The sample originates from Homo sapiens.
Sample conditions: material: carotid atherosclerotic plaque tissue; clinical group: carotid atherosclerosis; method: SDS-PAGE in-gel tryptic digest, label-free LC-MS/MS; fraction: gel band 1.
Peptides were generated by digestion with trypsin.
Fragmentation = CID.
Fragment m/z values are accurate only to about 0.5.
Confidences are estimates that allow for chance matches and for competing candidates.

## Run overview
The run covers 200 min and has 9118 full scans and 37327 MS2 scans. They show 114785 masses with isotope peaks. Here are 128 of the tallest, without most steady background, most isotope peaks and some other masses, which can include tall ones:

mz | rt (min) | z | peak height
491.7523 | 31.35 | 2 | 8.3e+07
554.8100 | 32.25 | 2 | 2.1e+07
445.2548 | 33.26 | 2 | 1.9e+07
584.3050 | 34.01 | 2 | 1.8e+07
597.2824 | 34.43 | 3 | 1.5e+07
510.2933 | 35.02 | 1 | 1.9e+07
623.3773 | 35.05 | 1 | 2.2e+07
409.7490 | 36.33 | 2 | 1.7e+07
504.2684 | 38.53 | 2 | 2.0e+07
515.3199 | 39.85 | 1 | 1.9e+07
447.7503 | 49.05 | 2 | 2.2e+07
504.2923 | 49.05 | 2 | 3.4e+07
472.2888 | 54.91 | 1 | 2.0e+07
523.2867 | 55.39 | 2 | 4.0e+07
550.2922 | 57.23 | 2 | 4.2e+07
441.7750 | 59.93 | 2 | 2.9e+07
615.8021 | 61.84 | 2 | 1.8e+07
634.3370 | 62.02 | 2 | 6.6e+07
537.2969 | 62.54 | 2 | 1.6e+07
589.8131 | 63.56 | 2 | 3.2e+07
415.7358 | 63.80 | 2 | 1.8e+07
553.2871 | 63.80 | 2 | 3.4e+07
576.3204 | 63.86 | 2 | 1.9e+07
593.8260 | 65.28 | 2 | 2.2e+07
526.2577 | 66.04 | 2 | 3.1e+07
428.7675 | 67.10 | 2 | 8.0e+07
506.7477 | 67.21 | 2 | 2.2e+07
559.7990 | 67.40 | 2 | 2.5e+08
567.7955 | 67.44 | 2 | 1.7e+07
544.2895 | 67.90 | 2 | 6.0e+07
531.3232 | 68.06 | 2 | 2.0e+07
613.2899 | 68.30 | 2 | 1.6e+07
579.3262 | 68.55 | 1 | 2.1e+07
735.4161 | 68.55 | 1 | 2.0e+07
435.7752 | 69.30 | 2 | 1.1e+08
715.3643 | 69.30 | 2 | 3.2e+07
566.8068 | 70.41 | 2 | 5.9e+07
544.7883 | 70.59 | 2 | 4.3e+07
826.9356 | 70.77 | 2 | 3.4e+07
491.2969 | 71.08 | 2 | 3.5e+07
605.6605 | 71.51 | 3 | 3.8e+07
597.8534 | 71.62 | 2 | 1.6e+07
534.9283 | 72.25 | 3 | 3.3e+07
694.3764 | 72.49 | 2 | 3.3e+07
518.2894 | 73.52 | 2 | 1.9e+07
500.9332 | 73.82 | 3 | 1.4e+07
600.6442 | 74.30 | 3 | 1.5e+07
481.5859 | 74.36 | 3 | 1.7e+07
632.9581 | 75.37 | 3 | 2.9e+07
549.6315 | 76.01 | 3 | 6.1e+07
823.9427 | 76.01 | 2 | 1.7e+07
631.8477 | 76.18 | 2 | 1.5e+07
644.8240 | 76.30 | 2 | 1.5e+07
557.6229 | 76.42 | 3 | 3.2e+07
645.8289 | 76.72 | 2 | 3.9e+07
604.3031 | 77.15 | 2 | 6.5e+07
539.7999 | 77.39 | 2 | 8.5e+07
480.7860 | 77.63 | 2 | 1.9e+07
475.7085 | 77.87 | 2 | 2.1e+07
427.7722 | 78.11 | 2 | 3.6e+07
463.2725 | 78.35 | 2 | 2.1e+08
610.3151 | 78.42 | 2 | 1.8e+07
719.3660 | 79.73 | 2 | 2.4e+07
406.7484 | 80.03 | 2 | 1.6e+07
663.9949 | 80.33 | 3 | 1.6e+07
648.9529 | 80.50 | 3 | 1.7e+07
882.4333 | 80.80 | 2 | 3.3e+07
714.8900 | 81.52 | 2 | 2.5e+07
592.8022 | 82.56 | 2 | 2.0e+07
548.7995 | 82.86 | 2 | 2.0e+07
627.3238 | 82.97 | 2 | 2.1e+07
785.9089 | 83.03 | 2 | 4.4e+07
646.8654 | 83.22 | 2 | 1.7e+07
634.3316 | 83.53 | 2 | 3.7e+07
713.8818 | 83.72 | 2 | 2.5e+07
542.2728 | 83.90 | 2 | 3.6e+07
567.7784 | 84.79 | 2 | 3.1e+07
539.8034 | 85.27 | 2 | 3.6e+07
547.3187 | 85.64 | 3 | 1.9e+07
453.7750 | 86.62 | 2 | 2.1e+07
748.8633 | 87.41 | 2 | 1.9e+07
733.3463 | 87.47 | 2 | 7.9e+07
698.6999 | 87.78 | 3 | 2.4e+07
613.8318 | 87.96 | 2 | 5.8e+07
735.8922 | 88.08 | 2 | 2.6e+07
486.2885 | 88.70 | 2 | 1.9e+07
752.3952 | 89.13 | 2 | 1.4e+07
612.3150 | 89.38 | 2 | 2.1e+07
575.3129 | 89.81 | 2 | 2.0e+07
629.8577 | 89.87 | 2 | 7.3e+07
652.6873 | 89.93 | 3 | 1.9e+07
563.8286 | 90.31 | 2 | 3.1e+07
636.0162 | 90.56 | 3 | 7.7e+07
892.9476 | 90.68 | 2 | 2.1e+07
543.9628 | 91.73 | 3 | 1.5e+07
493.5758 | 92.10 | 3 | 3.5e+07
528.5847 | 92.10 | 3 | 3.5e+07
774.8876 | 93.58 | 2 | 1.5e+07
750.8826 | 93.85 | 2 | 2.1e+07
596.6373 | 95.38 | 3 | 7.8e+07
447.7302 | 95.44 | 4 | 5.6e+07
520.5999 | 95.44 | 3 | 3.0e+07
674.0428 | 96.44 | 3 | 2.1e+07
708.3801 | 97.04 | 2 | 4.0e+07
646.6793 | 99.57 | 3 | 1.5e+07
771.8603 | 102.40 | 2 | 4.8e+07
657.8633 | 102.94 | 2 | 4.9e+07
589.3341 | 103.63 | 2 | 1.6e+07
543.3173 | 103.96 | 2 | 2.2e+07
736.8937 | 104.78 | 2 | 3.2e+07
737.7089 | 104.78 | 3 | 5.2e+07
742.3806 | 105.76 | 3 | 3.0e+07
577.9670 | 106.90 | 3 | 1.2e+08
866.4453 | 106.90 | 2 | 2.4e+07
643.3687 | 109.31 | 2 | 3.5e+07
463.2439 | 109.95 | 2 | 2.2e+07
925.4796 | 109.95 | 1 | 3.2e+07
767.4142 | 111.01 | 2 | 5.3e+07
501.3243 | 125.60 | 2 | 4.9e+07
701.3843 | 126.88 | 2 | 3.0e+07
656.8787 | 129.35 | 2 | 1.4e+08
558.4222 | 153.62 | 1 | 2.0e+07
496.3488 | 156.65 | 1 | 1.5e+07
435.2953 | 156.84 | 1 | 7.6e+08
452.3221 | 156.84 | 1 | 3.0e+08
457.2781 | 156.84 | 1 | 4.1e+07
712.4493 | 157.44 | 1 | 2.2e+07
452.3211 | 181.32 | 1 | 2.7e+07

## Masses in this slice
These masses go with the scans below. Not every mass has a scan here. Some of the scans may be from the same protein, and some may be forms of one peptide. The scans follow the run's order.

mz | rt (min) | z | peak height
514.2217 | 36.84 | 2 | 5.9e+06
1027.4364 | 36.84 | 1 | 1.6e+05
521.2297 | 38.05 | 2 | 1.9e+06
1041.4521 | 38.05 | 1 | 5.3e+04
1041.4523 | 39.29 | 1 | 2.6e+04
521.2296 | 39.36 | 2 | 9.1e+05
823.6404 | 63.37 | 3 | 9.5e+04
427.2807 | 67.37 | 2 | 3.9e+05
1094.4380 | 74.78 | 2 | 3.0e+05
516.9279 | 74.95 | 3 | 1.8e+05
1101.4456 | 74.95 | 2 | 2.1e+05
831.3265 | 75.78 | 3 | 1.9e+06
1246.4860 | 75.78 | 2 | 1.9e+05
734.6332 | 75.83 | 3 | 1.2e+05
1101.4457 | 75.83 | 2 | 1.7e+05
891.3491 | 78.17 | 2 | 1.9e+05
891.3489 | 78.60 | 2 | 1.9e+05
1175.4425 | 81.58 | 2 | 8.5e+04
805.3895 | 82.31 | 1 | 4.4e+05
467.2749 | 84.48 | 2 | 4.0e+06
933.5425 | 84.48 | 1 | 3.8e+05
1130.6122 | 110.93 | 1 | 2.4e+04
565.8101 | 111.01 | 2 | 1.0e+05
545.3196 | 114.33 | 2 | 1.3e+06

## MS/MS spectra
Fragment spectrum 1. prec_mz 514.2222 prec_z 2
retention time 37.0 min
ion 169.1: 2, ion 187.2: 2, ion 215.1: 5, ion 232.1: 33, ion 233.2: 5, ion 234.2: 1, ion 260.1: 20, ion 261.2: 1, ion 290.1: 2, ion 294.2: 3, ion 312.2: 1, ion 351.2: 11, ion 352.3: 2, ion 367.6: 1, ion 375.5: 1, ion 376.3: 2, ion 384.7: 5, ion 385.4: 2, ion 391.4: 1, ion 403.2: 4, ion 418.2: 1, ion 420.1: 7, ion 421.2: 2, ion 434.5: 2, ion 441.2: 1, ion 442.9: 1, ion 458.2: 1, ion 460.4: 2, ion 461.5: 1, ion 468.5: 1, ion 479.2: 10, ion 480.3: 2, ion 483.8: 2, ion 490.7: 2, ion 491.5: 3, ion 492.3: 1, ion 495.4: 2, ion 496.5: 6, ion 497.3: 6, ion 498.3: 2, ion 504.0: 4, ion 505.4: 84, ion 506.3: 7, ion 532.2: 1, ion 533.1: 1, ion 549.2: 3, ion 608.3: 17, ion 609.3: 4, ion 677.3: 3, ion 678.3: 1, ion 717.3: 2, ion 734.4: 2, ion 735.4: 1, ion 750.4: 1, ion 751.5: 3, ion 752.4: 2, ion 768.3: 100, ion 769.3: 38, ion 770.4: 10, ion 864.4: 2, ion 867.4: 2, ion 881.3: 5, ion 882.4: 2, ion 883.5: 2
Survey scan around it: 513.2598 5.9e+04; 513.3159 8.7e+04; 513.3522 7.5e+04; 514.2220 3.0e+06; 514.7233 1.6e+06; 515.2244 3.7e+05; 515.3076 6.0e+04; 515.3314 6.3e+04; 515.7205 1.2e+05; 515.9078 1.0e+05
Peak identities: {"y2": 294.2, "y3": 351.2, "y4": 479.2, "y5": 608.3, "y6": 768.3, "y6^2": 384.7, "b2": 260.1, "b3": 420.1, "b4": 549.2, "b5": 677.3, "b7": 881.3, "b3-NH3": 403.2, "b6-NH3": 717.3, "b7-NH3": 864.4, "a2": 232.1, "precursor-H2O^2": 505.4, "y3 13C": 352.3, "b3 13C": 421.2, "y4 13C": 480.3, "y5 13C": 609.3, "b5 13C": 678.3, "y6 13C": 769.3, "b7 13C": 882.4}
Plausible peptides:
1) C[+57.0215]VC[+57.0215]EQGFK: almost certain, 99%

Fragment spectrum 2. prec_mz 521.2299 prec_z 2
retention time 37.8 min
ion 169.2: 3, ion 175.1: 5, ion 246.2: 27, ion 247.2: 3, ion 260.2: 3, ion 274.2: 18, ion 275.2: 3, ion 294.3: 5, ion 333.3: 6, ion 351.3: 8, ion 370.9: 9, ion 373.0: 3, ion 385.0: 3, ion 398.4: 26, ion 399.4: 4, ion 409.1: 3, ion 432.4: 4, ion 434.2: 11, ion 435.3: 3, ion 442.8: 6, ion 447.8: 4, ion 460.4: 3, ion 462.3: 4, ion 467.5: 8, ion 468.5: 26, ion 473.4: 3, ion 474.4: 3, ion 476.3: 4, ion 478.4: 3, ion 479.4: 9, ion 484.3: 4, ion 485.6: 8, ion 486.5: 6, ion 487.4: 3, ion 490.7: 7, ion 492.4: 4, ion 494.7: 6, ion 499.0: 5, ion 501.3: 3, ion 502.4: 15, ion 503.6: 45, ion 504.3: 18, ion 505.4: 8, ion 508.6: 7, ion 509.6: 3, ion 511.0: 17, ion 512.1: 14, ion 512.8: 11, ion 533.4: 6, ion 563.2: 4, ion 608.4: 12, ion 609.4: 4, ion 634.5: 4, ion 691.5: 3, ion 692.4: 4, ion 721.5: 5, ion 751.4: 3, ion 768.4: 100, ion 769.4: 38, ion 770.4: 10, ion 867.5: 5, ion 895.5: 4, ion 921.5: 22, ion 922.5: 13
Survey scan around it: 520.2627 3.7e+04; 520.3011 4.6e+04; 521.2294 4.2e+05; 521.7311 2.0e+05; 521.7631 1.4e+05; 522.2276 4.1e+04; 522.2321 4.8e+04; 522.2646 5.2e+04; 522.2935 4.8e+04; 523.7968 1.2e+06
Relative to scan 1, this peptide measures about 14.02 Da heavier. Shared peaks include scan 1's y2, y3, y4, y5 and y6. Moved by the same mass: that scan's b2 to 274.2, b3 to 434.2, b4 to 563.2, b5 to 691.5, b7 to 895.5.
Peak identities: {"y2": 294.3, "y3": 351.3, "y4": 479.4, "y5": 608.4, "y6": 768.4, "y7": 867.5, "b2": 274.2, "b3": 434.2, "b4": 563.2, "b5": 691.5, "b7": 895.5, "y3-H2O": 333.3, "y4-NH3": 462.3, "y6-NH3": 751.4, "a2": 246.2, "b3 13C": 435.3, "y5 13C": 609.4, "y6 13C": 769.4}
Plausible peptides:
1) C[+71.0371]VC[+57.0215]EQGFK: highly likely, 90%

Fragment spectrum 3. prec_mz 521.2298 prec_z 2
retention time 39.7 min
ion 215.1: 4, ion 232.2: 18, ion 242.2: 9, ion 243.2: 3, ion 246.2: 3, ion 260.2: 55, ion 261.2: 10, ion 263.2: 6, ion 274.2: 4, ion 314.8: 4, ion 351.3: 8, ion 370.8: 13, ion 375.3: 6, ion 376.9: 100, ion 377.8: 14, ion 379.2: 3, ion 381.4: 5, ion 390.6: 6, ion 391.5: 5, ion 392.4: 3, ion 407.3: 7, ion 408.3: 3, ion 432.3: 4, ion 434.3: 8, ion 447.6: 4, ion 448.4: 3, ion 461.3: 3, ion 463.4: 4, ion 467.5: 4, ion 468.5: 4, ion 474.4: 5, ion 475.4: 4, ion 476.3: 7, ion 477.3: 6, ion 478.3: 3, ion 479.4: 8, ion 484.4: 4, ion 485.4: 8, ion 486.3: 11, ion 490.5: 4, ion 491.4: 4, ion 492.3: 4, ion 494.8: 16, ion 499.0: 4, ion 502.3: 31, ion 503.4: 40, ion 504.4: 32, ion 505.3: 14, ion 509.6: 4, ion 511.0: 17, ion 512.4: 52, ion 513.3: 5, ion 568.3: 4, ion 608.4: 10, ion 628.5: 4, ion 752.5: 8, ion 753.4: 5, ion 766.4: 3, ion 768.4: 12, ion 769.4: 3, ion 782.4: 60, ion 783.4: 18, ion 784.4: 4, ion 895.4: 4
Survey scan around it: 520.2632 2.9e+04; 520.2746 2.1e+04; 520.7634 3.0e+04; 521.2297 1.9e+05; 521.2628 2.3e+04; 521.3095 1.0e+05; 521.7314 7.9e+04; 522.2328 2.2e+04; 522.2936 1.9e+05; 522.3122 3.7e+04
Same precursor as scan 2, but 2 min later. A modification may sit on another residue here, which would move the fragments between the two sites. Shared peaks include that scan's b3, b7, y3, y4 and y5.
Peak identities: {"y3": 351.3, "y4": 479.4, "y5": 608.4, "y6": 782.4, "b2": 260.2, "b3": 434.3, "b7": 895.4, "y4-H2O": 461.3, "b2-H2O": 242.2, "a2": 232.2, "precursor-H2O^2": 512.4, "y6 13C": 783.4}
Plausible peptides:
1) C[+57.0215]VC[+71.0371]EQGFK: highly likely, 90%

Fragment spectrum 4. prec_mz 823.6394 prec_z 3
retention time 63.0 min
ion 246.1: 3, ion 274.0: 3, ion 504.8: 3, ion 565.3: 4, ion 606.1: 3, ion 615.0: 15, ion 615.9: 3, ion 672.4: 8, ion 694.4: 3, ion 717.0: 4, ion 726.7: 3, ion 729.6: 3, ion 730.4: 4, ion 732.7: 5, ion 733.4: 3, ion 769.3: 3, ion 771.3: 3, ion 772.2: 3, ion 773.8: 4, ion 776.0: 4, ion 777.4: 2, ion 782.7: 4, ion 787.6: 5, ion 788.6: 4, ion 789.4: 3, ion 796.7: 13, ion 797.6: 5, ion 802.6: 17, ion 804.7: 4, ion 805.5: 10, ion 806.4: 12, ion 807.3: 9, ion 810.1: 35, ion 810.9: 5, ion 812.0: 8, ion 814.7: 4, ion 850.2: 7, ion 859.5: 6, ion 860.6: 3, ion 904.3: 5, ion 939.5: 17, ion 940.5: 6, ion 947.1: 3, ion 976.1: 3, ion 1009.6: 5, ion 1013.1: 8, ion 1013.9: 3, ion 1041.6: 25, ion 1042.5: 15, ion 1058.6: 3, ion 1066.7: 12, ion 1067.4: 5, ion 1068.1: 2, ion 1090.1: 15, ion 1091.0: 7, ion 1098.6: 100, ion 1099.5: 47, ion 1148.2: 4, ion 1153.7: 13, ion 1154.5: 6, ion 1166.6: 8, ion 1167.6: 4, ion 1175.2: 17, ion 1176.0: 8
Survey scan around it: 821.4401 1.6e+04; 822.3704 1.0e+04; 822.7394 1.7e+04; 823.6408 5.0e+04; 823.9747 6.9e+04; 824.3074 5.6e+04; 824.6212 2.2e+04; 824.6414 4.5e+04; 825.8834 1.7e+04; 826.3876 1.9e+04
Peak identities: {"y10^2": 615.0, "y11^2": 672.4, "y13^2": 810.1, "y14^2": 859.5, "y15^2": 939.5, "y17^2": 1041.6, "y18^2": 1098.6, "b2": 274.0, "a2": 246.1, "b18^2 or y18-NH3^2": 1090.1}
Plausible peptides:
1) C[+71.0371]VNGM[+15.9949]C[+57.0215]VC[+57.0215]DDGYTGEDC[+57.0215]RDR: more likely than not, 75%

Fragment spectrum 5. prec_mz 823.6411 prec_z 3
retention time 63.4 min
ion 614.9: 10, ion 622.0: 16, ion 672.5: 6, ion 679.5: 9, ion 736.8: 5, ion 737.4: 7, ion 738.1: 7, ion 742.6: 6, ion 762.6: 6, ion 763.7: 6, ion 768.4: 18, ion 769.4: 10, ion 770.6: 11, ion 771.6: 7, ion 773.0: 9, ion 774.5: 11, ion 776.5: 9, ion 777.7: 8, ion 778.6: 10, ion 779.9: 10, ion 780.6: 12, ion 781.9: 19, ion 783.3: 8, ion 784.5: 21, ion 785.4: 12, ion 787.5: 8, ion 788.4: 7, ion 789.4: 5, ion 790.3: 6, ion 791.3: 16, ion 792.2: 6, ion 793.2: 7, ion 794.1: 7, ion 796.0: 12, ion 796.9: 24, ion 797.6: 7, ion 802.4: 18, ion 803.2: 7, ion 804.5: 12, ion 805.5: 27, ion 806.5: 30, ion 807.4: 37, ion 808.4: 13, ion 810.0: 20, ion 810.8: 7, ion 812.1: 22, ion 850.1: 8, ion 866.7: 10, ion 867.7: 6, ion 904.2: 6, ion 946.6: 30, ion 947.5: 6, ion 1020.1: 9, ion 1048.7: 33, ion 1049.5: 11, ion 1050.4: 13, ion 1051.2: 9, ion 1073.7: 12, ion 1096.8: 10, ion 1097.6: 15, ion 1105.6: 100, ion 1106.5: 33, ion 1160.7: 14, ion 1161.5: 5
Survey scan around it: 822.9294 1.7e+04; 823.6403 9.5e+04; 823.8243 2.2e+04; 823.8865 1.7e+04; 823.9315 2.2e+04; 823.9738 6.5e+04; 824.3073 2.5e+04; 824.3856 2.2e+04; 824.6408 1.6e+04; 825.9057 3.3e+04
Peak identities: {"y10^2": 614.9, "y11^2": 672.5, "y13^2": 810.0, "y15^2": 946.6, "y16^2": 1020.1, "y17^2": 1048.7, "y18^2": 1105.6, "b13^2": 781.9}
Plausible peptides:
1) C[+57.0215]VNGM[+15.9949]C[+71.0371]VC[+57.0215]DDGYTGEDC[+57.0215]RDR: about even, 40%

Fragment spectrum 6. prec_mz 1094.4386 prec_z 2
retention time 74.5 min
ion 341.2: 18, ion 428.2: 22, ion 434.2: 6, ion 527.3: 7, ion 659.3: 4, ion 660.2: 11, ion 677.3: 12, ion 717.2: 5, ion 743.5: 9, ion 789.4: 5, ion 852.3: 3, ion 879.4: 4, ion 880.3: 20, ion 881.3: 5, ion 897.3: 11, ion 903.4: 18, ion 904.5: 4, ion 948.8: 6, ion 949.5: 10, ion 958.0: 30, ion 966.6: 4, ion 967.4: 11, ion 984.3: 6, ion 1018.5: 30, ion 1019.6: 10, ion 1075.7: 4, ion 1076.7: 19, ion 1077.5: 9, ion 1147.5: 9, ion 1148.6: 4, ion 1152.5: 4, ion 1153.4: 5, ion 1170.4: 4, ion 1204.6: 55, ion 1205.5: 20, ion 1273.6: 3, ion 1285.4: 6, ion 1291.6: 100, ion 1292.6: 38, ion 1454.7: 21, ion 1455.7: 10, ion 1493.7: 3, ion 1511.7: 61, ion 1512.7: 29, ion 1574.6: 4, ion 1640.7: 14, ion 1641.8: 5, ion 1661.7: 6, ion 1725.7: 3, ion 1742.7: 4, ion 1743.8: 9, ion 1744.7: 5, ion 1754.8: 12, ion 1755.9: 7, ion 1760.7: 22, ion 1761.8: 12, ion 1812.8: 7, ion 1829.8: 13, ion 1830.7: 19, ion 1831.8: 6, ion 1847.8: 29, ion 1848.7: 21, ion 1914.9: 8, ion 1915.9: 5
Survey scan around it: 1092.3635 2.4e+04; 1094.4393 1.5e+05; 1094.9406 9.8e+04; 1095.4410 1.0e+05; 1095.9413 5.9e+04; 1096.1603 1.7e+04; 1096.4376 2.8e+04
Peak identities: {"y3": 341.2, "y4": 428.2, "y5": 527.3, "y7": 743.5, "y8": 903.4, "y9": 1018.5, "y10": 1147.5, "y11": 1204.6, "y12": 1291.6, "y13": 1454.7, "y14": 1511.7, "y15": 1640.7, "y16": 1754.8, "y17": 1914.9, "y17^2": 958.0, "b3": 434.2, "b5": 677.3, "b7": 897.3, "b8": 984.3, "b10": 1170.4, "b11": 1285.4, "b14": 1661.7, "b15": 1760.7, "b16": 1847.8, "y12-H2O": 1273.6, "y14-H2O": 1493.7, "b5-H2O": 659.3, "b5-NH3": 660.2, "b6-NH3": 717.2, "b7-H2O": 879.4, "b7-NH3": 880.3, "b8-NH3": 967.4, "b10-H2O": 1152.5, "b10-NH3": 1153.4, "b15-H2O": 1742.7, "b16-H2O": 1829.8, "b16-NH3": 1830.7, "b7-NH3 13C": 881.3, "y8 13C": 904.5, "y9 13C": 1019.6, "y10 13C": 1148.6, "y11 13C": 1205.5, "y12 13C": 1292.6, "y13 13C": 1455.7, "y14 13C": 1512.7, "y15 13C": 1641.8, "y16 13C": 1755.9, "b15 13C": 1761.8, "b16-NH3 13C": 1831.8, "b16 13C": 1848.7, "y17 13C": 1915.9}
Plausible peptides:
1) C[+57.0215]IC[+57.0215]NEGYSGEDC[+57.0215]SEVSPPK: almost certain, 99%

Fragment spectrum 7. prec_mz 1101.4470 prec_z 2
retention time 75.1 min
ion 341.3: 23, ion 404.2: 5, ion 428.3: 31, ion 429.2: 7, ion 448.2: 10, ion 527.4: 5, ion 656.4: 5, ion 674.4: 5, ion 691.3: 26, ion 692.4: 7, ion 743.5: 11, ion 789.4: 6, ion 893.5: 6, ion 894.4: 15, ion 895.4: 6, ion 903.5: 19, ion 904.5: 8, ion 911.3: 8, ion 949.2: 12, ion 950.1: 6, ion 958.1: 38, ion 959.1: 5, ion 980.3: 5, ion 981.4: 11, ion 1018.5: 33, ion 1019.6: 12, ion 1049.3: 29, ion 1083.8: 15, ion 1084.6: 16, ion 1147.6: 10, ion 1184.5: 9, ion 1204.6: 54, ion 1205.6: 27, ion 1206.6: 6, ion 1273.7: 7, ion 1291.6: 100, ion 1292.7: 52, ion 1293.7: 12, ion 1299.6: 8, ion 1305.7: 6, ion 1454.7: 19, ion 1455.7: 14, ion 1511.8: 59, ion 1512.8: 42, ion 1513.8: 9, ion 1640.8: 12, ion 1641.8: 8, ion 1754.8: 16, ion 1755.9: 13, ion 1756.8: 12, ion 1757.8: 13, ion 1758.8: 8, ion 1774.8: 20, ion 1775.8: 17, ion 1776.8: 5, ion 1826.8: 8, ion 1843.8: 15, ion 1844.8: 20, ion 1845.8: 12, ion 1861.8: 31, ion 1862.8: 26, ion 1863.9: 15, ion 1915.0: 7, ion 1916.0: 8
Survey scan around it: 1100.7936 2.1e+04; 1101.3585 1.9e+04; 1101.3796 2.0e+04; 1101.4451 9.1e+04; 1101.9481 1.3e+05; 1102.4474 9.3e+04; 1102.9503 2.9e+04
Compared with scan 6, this peptide measures about 14.02 Da heavier. The peaks in common include scan 6's y11, y12, y13, y14, y15, y16, y17 and y17^2. Shifted by that mass: that scan's b3 to 448.2, b5 to 691.3, b7 to 911.3, b10 to 1184.5, b11 to 1299.6.
Peak identities: {"y3": 341.3, "y4": 428.3, "y5": 527.4, "y6": 656.4, "y7": 743.5, "y8": 903.5, "y9": 1018.5, "y10": 1147.6, "y11": 1204.6, "y12": 1291.6, "y13": 1454.7, "y14": 1511.8, "y15": 1640.8, "y16": 1754.8, "y17": 1915.0, "y17^2": 958.1, "b3": 448.2, "b5": 691.3, "b7": 911.3, "b10": 1184.5, "b11": 1299.6, "b15": 1774.8, "b16": 1861.8, "y12-H2O": 1273.7, "b5-NH3": 674.4, "b7-H2O": 893.5, "b7-NH3": 894.4, "b8-H2O": 980.3, "b8-NH3": 981.4, "b16-H2O": 1843.8, "b16-NH3": 1844.8, "y4 13C": 429.2, "b5 13C": 692.4, "b7-NH3 13C": 895.4, "y8 13C": 904.5, "y9 13C": 1019.6, "y11 13C": 1205.6, "y12 13C": 1292.7, "y13 13C": 1455.7, "y14 13C": 1512.8, "y15 13C": 1641.8, "y16 13C": 1755.9, "b15 13C": 1775.8, "b16-NH3 13C": 1845.8, "b16 13C": 1862.8, "y17 13C": 1916.0}
Plausible peptides:
1) C[+71.0371]IC[+57.0215]NEGYSGEDC[+57.0215]SEVSPPK: more likely than not, 75%

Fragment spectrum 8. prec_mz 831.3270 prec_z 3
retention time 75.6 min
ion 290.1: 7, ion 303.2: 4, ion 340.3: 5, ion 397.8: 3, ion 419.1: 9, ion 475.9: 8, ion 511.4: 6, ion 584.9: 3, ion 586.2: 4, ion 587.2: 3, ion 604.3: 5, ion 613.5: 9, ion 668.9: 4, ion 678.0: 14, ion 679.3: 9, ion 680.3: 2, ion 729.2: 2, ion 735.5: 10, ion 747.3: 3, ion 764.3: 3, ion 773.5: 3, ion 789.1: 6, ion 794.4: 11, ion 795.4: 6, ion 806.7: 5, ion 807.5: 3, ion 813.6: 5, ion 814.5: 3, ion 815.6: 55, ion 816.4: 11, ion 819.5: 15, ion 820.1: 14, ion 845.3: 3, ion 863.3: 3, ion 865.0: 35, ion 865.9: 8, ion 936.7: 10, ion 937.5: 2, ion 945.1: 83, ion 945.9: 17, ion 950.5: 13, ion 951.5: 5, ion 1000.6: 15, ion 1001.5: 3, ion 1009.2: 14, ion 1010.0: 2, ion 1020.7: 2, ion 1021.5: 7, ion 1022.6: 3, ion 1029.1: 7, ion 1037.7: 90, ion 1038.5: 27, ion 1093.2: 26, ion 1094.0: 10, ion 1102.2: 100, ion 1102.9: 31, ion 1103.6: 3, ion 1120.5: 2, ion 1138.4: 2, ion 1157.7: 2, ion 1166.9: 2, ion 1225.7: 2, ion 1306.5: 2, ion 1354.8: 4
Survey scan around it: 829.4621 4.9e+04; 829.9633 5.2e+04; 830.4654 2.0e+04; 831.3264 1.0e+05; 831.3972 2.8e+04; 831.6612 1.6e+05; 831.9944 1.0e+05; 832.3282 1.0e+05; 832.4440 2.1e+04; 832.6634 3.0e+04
Peak identities: {"y2": 303.2, "y5": 679.3, "y5^2": 340.3, "y6": 794.4, "y6^2": 397.8, "y8": 950.5, "y8^2": 475.9, "y9": 1021.5, "y9^2": 511.4, "y10^2": 584.9, "y11": 1225.7, "y11^2": 613.5, "y12": 1354.8, "y12^2": 678.0, "y13^2": 735.5, "y14^2": 815.6, "y15^2": 865.0, "y16^2": 945.1, "y17^2": 1009.2, "y18^2": 1037.7, "y19^2": 1102.2, "b2": 290.1, "b3": 419.1, "b6": 764.3, "b7": 863.3, "b9": 1138.4, "b5-H2O": 586.2, "b6-NH3": 747.3, "b7-H2O": 845.3, "b11-H2O": 1306.5, "y5 13C": 680.3, "y6 13C": 795.4, "y8 13C": 951.5, "y9 13C": 1022.6}
Plausible peptides:
1) C[+57.0215]EEGQC[+57.0215]VC[+57.0215]DEGFAGVDC[+57.0215]SEKR: almost certain, 99%

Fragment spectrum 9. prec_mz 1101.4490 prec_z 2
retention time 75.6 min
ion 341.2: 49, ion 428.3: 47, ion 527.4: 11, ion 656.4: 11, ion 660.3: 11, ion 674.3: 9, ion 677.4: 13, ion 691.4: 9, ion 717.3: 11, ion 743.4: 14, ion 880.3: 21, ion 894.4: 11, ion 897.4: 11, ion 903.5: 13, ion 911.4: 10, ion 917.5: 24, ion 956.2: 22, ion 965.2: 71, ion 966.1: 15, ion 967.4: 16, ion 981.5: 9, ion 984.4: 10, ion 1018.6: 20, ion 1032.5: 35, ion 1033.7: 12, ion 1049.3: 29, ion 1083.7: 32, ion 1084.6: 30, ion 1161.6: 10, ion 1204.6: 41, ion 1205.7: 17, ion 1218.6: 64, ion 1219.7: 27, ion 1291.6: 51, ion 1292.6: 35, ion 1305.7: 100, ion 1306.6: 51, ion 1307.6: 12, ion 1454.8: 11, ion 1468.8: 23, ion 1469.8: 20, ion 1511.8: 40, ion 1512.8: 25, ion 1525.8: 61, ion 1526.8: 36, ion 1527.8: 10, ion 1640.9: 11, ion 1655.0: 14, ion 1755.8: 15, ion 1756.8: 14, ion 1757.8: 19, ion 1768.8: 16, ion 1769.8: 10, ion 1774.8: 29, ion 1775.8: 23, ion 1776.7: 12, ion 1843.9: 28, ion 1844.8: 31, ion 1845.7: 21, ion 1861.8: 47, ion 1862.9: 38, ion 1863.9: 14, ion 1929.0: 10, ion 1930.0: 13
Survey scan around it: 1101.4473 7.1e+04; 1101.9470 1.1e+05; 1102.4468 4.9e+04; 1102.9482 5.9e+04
Relative to scan 6, this peptide measures about 14.02 Da heavier. Recurring here: scan 6's b5, b7, b8, y3, y4, y5 and y7. Shifted by that mass: scan 6's b15 to 1774.8, b16 to 1861.8, y8 to 917.5, y9 to 1032.5, y10 to 1161.6.
Peak identities: {"y3": 341.2, "y4": 428.3, "y5": 527.4, "y6": 656.4, "y7": 743.4, "y8": 917.5, "y9": 1032.5, "y10": 1161.6, "y11": 1218.6, "y12": 1305.7, "y13": 1468.8, "y14": 1525.8, "y16": 1768.8, "y17": 1929.0, "y17^2": 965.2, "b5": 677.4, "b7": 897.4, "b8": 984.4, "b15": 1774.8, "b16": 1861.8, "b5-NH3": 660.3, "b6-NH3": 717.3, "b7-NH3": 880.3, "b8-NH3": 967.4, "y9 13C": 1033.7, "y11 13C": 1219.7, "y12 13C": 1306.6, "y13 13C": 1469.8, "y14 13C": 1526.8, "y16 13C": 1769.8, "b15 13C": 1775.8, "b16 13C": 1862.9, "y17 13C": 1930.0}
Plausible peptides:
1) C[+57.0215]IC[+57.0215]NEGYSGEDC[+71.0371]SEVSPPK: highly likely, 90%

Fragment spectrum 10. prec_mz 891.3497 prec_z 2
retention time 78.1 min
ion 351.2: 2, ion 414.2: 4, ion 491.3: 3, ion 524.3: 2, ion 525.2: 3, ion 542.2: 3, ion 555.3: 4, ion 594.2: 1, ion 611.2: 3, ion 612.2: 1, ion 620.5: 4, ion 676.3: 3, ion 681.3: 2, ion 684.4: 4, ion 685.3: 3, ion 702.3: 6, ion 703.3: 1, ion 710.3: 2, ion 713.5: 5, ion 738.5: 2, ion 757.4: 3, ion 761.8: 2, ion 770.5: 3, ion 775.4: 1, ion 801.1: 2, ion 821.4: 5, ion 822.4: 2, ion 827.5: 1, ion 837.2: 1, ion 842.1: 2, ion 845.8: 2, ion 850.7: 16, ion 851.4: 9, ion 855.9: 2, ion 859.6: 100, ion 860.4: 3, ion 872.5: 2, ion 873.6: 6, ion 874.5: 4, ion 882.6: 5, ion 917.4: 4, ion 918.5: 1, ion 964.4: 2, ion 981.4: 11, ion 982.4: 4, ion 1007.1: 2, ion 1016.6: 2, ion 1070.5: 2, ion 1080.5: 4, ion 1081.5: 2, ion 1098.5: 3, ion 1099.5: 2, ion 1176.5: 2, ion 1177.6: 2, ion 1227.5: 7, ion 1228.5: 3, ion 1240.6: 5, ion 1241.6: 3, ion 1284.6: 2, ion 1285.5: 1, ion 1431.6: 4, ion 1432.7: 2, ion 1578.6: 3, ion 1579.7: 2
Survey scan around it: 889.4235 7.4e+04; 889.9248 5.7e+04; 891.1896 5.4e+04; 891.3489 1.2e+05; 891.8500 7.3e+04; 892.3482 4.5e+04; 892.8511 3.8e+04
Peak identities: {"y5": 555.3, "y7": 821.4, "y8": 981.4, "y8^2": 491.3, "y10": 1240.6, "y12^2": 713.5, "b4": 414.2, "b5": 542.2, "b6": 702.3, "b9": 1098.5, "b10": 1227.5, "b11": 1284.6, "b12": 1431.6, "b13": 1578.6, "b5-H2O": 524.3, "b5-NH3": 525.2, "precursor-H2O^2": 882.6, "b6 13C": 703.3, "y7 13C": 822.4, "y8 13C": 982.4, "b9 13C": 1099.5, "b10 13C": 1228.5, "y10 13C": 1241.6, "b11 13C": 1285.5, "b12 13C": 1432.7, "b13 13C": 1579.7}
Plausible peptides:
1) C[+57.0215]VN[-17.0265]GQC[+57.0215]VC[+57.0215]HEGFM[+15.9949]GK: about even, 60%
2) C[+57.0215]VNGQ[-17.0265]C[+57.0215]VC[+57.0215]HEGFM[+15.9949]GK: less likely, 10%

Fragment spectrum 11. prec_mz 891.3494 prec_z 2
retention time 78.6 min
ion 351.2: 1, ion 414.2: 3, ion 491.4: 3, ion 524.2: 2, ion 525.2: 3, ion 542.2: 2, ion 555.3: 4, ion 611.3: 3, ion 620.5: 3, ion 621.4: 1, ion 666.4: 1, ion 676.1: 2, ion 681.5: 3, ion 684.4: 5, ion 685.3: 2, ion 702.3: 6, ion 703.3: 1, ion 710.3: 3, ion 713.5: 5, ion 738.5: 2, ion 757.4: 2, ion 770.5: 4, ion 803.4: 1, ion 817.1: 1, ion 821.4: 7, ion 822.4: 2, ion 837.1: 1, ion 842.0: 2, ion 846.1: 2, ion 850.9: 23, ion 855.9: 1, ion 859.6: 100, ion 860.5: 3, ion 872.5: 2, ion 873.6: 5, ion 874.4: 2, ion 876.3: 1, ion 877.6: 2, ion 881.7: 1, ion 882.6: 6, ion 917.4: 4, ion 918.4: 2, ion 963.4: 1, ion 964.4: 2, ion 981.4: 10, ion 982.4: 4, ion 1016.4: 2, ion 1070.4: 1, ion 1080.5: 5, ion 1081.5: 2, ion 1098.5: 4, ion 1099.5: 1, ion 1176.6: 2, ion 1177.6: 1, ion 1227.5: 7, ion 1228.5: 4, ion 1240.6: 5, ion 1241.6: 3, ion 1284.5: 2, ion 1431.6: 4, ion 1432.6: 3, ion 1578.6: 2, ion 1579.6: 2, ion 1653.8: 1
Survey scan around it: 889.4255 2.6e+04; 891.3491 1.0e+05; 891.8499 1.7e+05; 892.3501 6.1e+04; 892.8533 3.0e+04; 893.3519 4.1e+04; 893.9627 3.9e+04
Peak identities: {"y3": 351.2, "y5": 555.3, "y6": 684.4, "y7": 821.4, "y8": 981.4, "y8^2": 491.4, "y10": 1240.6, "y12^2": 713.5, "b4": 414.2, "b5": 542.2, "b6": 702.3, "b9": 1098.5, "b10": 1227.5, "b11": 1284.5, "b12": 1431.6, "b13": 1578.6, "b5-H2O": 524.2, "b5-NH3": 525.2, "precursor-H2O^2": 882.6, "b6 13C": 703.3, "y7 13C": 822.4, "y8 13C": 982.4, "b9 13C": 1099.5, "b10 13C": 1228.5, "y10 13C": 1241.6, "b12 13C": 1432.6, "b13 13C": 1579.6}
Plausible peptides:
1) C[+57.0215]VN[-17.0265]GQC[+57.0215]VC[+57.0215]HEGFM[+15.9949]GK: about even, 60%
2) C[+57.0215]VNGQ[-17.0265]C[+57.0215]VC[+57.0215]HEGFM[+15.9949]GK: less likely, 5%

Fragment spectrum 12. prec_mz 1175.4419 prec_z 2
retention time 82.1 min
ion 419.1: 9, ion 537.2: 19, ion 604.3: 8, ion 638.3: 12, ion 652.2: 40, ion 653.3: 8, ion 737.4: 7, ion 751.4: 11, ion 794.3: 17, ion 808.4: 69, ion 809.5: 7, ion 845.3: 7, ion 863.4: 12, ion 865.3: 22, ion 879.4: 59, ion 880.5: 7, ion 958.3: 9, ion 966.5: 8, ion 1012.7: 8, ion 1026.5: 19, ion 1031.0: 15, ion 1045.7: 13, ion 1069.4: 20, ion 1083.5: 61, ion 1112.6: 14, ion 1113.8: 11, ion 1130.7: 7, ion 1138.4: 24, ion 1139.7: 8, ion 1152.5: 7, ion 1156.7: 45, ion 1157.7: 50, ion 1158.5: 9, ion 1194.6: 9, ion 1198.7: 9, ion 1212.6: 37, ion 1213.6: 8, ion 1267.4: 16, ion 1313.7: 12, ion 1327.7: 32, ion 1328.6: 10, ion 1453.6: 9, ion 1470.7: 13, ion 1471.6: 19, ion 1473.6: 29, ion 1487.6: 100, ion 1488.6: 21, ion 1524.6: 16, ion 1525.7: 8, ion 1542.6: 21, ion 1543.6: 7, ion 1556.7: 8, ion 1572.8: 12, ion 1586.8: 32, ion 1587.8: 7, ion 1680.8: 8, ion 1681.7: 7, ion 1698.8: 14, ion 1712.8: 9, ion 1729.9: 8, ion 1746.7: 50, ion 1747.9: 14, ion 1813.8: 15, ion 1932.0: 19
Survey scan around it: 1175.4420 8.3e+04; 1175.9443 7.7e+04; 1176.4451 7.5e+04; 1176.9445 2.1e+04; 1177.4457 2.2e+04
Relative to scan 8, the neutral mass is about 142.09 Da lighter. Recurring here: scan 8's b3, b7 and b9. Moved by the same mass: scan 8's y5 to 537.2 (y4 here), y6 to 652.2 (y5 here), y8 to 808.4 (y7 here), y9 to 879.4 (y8 here), y11 to 1083.5 (y10 here).
Peak identities: {"y4": 537.2, "y5": 652.2, "y6": 751.4, "y7": 808.4, "y8": 879.4, "y9": 1026.5, "y10": 1083.5, "y11": 1212.6, "y12": 1327.7, "y13": 1487.6, "y14": 1586.8, "y15": 1746.7, "y17": 1932.0, "y17^2": 966.5, "y18^2": 1031.0, "b3": 419.1, "b5": 604.3, "b7": 863.4, "b9": 1138.4, "b10": 1267.4, "b12": 1471.6, "b13": 1542.6, "b15": 1698.8, "b16": 1813.8, "y11-H2O": 1194.6, "y13-NH3": 1470.7, "b7-H2O": 845.3, "b12-H2O": 1453.6, "b13-H2O": 1524.6, "y5 13C": 653.3, "y7 13C": 809.5, "y8 13C": 880.5, "y11 13C": 1213.6, "y12 13C": 1328.6, "y13 13C": 1488.6, "b13-H2O 13C": 1525.7, "b13 13C": 1543.6, "y14 13C": 1587.8, "y15 13C": 1747.9}
Plausible peptides:
1) C[+57.0215]EEGQC[+57.0215]VC[+57.0215]DEGFAGVDC[+71.0371]SEK: more likely than not, 70%

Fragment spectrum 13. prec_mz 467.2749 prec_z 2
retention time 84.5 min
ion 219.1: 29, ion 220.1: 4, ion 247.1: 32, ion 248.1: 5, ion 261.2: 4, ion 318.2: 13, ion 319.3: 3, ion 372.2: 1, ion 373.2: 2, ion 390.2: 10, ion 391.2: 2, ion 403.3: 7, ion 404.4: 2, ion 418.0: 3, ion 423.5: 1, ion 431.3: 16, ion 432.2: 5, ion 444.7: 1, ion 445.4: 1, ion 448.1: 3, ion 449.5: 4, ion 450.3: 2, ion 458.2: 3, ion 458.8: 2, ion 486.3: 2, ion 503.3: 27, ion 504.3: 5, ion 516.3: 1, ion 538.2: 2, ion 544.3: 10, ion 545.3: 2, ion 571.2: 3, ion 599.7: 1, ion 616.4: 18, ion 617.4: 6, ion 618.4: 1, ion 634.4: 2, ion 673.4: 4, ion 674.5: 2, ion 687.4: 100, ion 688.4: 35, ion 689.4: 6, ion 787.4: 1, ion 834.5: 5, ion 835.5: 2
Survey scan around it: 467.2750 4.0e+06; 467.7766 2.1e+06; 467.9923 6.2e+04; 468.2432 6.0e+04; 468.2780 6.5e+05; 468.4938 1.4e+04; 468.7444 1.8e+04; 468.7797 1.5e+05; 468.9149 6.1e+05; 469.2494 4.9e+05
Peak identities: {"y2": 261.2, "y3": 390.2, "y4": 503.3, "y5": 616.4, "y6": 687.4, "y7": 834.5, "b2": 247.1, "b3": 318.2, "b4": 431.3, "b5": 544.3, "b6": 673.4, "b7": 787.4, "a2": 219.1, "a4": 403.3, "y3 13C": 391.2, "b4 13C": 432.2, "y4 13C": 504.3, "b5 13C": 545.3, "y5 13C": 617.4, "b6 13C": 674.5, "y6 13C": 688.4, "y7 13C": 835.5}
Plausible peptides:
1) VFAILENK: almost certain, 99%

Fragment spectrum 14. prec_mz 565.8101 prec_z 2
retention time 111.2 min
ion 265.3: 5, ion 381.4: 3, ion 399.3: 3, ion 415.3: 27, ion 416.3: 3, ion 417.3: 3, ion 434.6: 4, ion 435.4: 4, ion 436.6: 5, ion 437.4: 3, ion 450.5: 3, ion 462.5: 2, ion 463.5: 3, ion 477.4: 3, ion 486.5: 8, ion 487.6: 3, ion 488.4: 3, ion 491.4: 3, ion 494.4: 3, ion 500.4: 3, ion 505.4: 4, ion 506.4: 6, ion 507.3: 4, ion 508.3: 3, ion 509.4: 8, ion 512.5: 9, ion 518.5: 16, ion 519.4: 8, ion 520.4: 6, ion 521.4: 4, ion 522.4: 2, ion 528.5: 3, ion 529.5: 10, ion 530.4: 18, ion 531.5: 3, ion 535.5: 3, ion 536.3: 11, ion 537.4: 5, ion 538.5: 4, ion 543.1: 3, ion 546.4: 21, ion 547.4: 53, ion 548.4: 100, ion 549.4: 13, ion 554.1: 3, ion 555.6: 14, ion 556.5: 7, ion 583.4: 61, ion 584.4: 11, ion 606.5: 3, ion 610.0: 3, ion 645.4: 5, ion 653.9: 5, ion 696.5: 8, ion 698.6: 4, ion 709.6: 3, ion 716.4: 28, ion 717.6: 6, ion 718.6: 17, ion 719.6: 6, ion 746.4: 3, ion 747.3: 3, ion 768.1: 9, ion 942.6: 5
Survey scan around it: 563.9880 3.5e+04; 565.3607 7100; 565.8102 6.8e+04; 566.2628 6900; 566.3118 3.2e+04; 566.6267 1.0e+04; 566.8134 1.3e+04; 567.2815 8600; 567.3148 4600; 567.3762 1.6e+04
Peak identities: {"y4": 415.3, "y6": 583.4, "y7": 696.5, "b5": 548.4, "b6": 645.4, "b7": 716.4, "b5-H2O": 530.4, "y4 13C": 416.3, "b5-H2O 13C": 531.5, "b5 13C": 549.4, "y6 13C": 584.4, "b7 13C": 717.6}
Plausible peptides:
1) VATYLPAPEGL: almost certain, 99%

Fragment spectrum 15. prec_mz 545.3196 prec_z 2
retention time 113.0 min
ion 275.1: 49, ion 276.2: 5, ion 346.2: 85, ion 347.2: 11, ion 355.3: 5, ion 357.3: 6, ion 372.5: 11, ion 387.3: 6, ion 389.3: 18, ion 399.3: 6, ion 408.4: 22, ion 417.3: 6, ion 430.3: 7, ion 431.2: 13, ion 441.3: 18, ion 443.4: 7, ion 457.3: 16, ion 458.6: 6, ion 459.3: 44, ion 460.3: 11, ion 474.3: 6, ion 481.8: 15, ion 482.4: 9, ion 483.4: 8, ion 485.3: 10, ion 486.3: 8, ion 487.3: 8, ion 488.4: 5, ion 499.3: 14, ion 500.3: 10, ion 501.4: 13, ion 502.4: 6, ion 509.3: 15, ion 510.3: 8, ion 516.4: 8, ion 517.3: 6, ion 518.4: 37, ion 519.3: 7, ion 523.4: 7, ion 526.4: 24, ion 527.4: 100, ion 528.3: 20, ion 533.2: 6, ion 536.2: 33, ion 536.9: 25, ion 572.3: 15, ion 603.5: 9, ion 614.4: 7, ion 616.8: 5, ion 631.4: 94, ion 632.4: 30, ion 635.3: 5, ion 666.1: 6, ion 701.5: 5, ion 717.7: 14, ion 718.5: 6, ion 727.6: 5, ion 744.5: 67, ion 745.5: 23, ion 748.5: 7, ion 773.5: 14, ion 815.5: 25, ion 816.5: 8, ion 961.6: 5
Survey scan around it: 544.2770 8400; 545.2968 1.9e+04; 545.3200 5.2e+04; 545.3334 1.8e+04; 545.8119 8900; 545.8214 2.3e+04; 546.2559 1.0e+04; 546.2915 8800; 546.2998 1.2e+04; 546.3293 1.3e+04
Peak identities: {"y3": 389.3, "y4": 518.4, "y5": 631.4, "y6": 744.5, "y7^2": 408.4, "y8^2": 481.8, "b3": 346.2, "b4": 459.3, "b5": 572.3, "b6": 701.5, "y4-NH3": 501.4, "y5-NH3": 614.4, "y6-NH3": 727.6, "b4-H2O": 441.3, "b2 or y2": 275.1, "y7 or b7": 815.5, "precursor-H2O^2": 536.2, "b4 13C": 460.3, "y4 13C": 519.3, "y5 13C": 632.4, "y6 13C": 745.5}
Plausible peptides:
1) [+27.9949]-VFAILENKK: highly likely, 90%

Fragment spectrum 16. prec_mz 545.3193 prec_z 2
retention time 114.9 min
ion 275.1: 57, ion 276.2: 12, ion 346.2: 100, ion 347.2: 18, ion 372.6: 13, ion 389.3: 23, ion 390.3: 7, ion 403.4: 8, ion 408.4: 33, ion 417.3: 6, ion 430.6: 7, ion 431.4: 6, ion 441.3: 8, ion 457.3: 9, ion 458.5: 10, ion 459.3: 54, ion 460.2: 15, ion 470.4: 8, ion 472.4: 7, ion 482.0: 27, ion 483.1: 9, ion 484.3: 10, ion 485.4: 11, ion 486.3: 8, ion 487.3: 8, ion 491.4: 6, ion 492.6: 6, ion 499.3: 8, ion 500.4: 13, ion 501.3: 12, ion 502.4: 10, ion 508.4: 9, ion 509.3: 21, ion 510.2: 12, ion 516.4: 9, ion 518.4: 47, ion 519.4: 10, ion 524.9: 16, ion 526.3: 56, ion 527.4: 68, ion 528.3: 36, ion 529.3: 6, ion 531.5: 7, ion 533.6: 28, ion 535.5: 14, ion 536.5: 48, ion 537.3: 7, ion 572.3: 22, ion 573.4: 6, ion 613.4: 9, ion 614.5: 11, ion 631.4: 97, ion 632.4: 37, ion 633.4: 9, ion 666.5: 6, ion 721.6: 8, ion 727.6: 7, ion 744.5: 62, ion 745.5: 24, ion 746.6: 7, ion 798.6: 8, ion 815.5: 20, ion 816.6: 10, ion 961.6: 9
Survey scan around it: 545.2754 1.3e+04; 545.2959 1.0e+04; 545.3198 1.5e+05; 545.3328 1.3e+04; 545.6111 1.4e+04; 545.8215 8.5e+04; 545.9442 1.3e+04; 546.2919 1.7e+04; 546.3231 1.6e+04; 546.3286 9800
Same precursor as scan 15, but 2 min later. The peaks in common include that scan's b4, b5, y3, y4, y5, y6, y7^2 and y8^2.
Peak identities: {"y3": 389.3, "y4": 518.4, "y5": 631.4, "y6": 744.5, "y7^2": 408.4, "y8^2": 482.0, "b3": 346.2, "b4": 459.3, "b5": 572.3, "y4-H2O": 500.4, "y5-H2O": 613.4, "y6-NH3": 727.6, "b4-H2O": 441.3, "b2 or y2": 275.1, "y7 or b7": 815.5, "precursor-H2O^2": 536.5, "y3 13C": 390.3, "b4 13C": 460.2, "y4 13C": 519.4, "b5 13C": 573.4, "y5 13C": 632.4, "y6 13C": 745.5}
Plausible peptides:
1) [+27.9949]-VFAILENKK: highly likely, 90%

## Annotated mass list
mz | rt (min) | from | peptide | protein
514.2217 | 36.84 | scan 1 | C[+57.0215]VC[+57.0215]EQGFK | TNC
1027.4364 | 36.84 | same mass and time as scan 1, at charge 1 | C[+57.0215]VC[+57.0215]EQGFK | TNC
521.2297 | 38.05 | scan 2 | C[+71.0371]VC[+57.0215]EQGFK | TNC
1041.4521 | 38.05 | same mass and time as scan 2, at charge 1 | C[+71.0371]VC[+57.0215]EQGFK | TNC
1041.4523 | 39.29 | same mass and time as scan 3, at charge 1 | C[+57.0215]VC[+71.0371]EQGFK | TNC
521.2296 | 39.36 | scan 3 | C[+57.0215]VC[+71.0371]EQGFK | TNC
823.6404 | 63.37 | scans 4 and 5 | C[+71.0371]VNGM[+15.9949]C[+57.0215]VC[+57.0215]DDGYTGEDC[+57.0215]RDR (uncertain) | TNC, if the peptide is right
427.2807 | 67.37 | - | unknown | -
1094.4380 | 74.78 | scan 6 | C[+57.0215]IC[+57.0215]NEGYSGEDC[+57.0215]SEVSPPK | TNC
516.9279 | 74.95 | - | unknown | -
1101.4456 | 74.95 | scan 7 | C[+71.0371]IC[+57.0215]NEGYSGEDC[+57.0215]SEVSPPK (uncertain) | TNC, if the peptide is right
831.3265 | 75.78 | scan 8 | C[+57.0215]EEGQC[+57.0215]VC[+57.0215]DEGFAGVDC[+57.0215]SEKR | TNC
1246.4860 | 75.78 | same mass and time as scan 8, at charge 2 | C[+57.0215]EEGQC[+57.0215]VC[+57.0215]DEGFAGVDC[+57.0215]SEKR | TNC
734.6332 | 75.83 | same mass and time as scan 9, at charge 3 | C[+57.0215]IC[+57.0215]NEGYSGEDC[+71.0371]SEVSPPK | TNC
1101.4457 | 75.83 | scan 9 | C[+57.0215]IC[+57.0215]NEGYSGEDC[+71.0371]SEVSPPK | TNC
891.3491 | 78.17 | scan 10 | C[+57.0215]VN[-17.0265]GQC[+57.0215]VC[+57.0215]HEGFM[+15.9949]GK (uncertain) | TNC, if the peptide is right
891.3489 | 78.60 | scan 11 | C[+57.0215]VN[-17.0265]GQC[+57.0215]VC[+57.0215]HEGFM[+15.9949]GK (uncertain) | TNC, if the peptide is right
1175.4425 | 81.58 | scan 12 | C[+57.0215]EEGQC[+57.0215]VC[+57.0215]DEGFAGVDC[+71.0371]SEK (uncertain) | TNC, if the peptide is right
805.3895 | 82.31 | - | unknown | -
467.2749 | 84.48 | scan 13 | VFAILENK | TNC
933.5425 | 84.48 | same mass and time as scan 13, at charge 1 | VFAILENK | TNC
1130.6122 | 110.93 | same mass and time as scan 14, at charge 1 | VATYLPAPEGL | TNC
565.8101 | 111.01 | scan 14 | VATYLPAPEGL | TNC
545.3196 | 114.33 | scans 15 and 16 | [+27.9949]-VFAILENKK | TNC

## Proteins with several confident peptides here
- Scans 1, 2, 3, 6, 8, 9, 13, 14, 15 and 16: 6 peptides of Tenascin (TNC, P24821). These scans cover residues 356-376, 454-461, 609-627, 692-700 and 708-718 of its 2201 residues. Scans 4, 5, 7, 10, 11 and 12 may belong here too.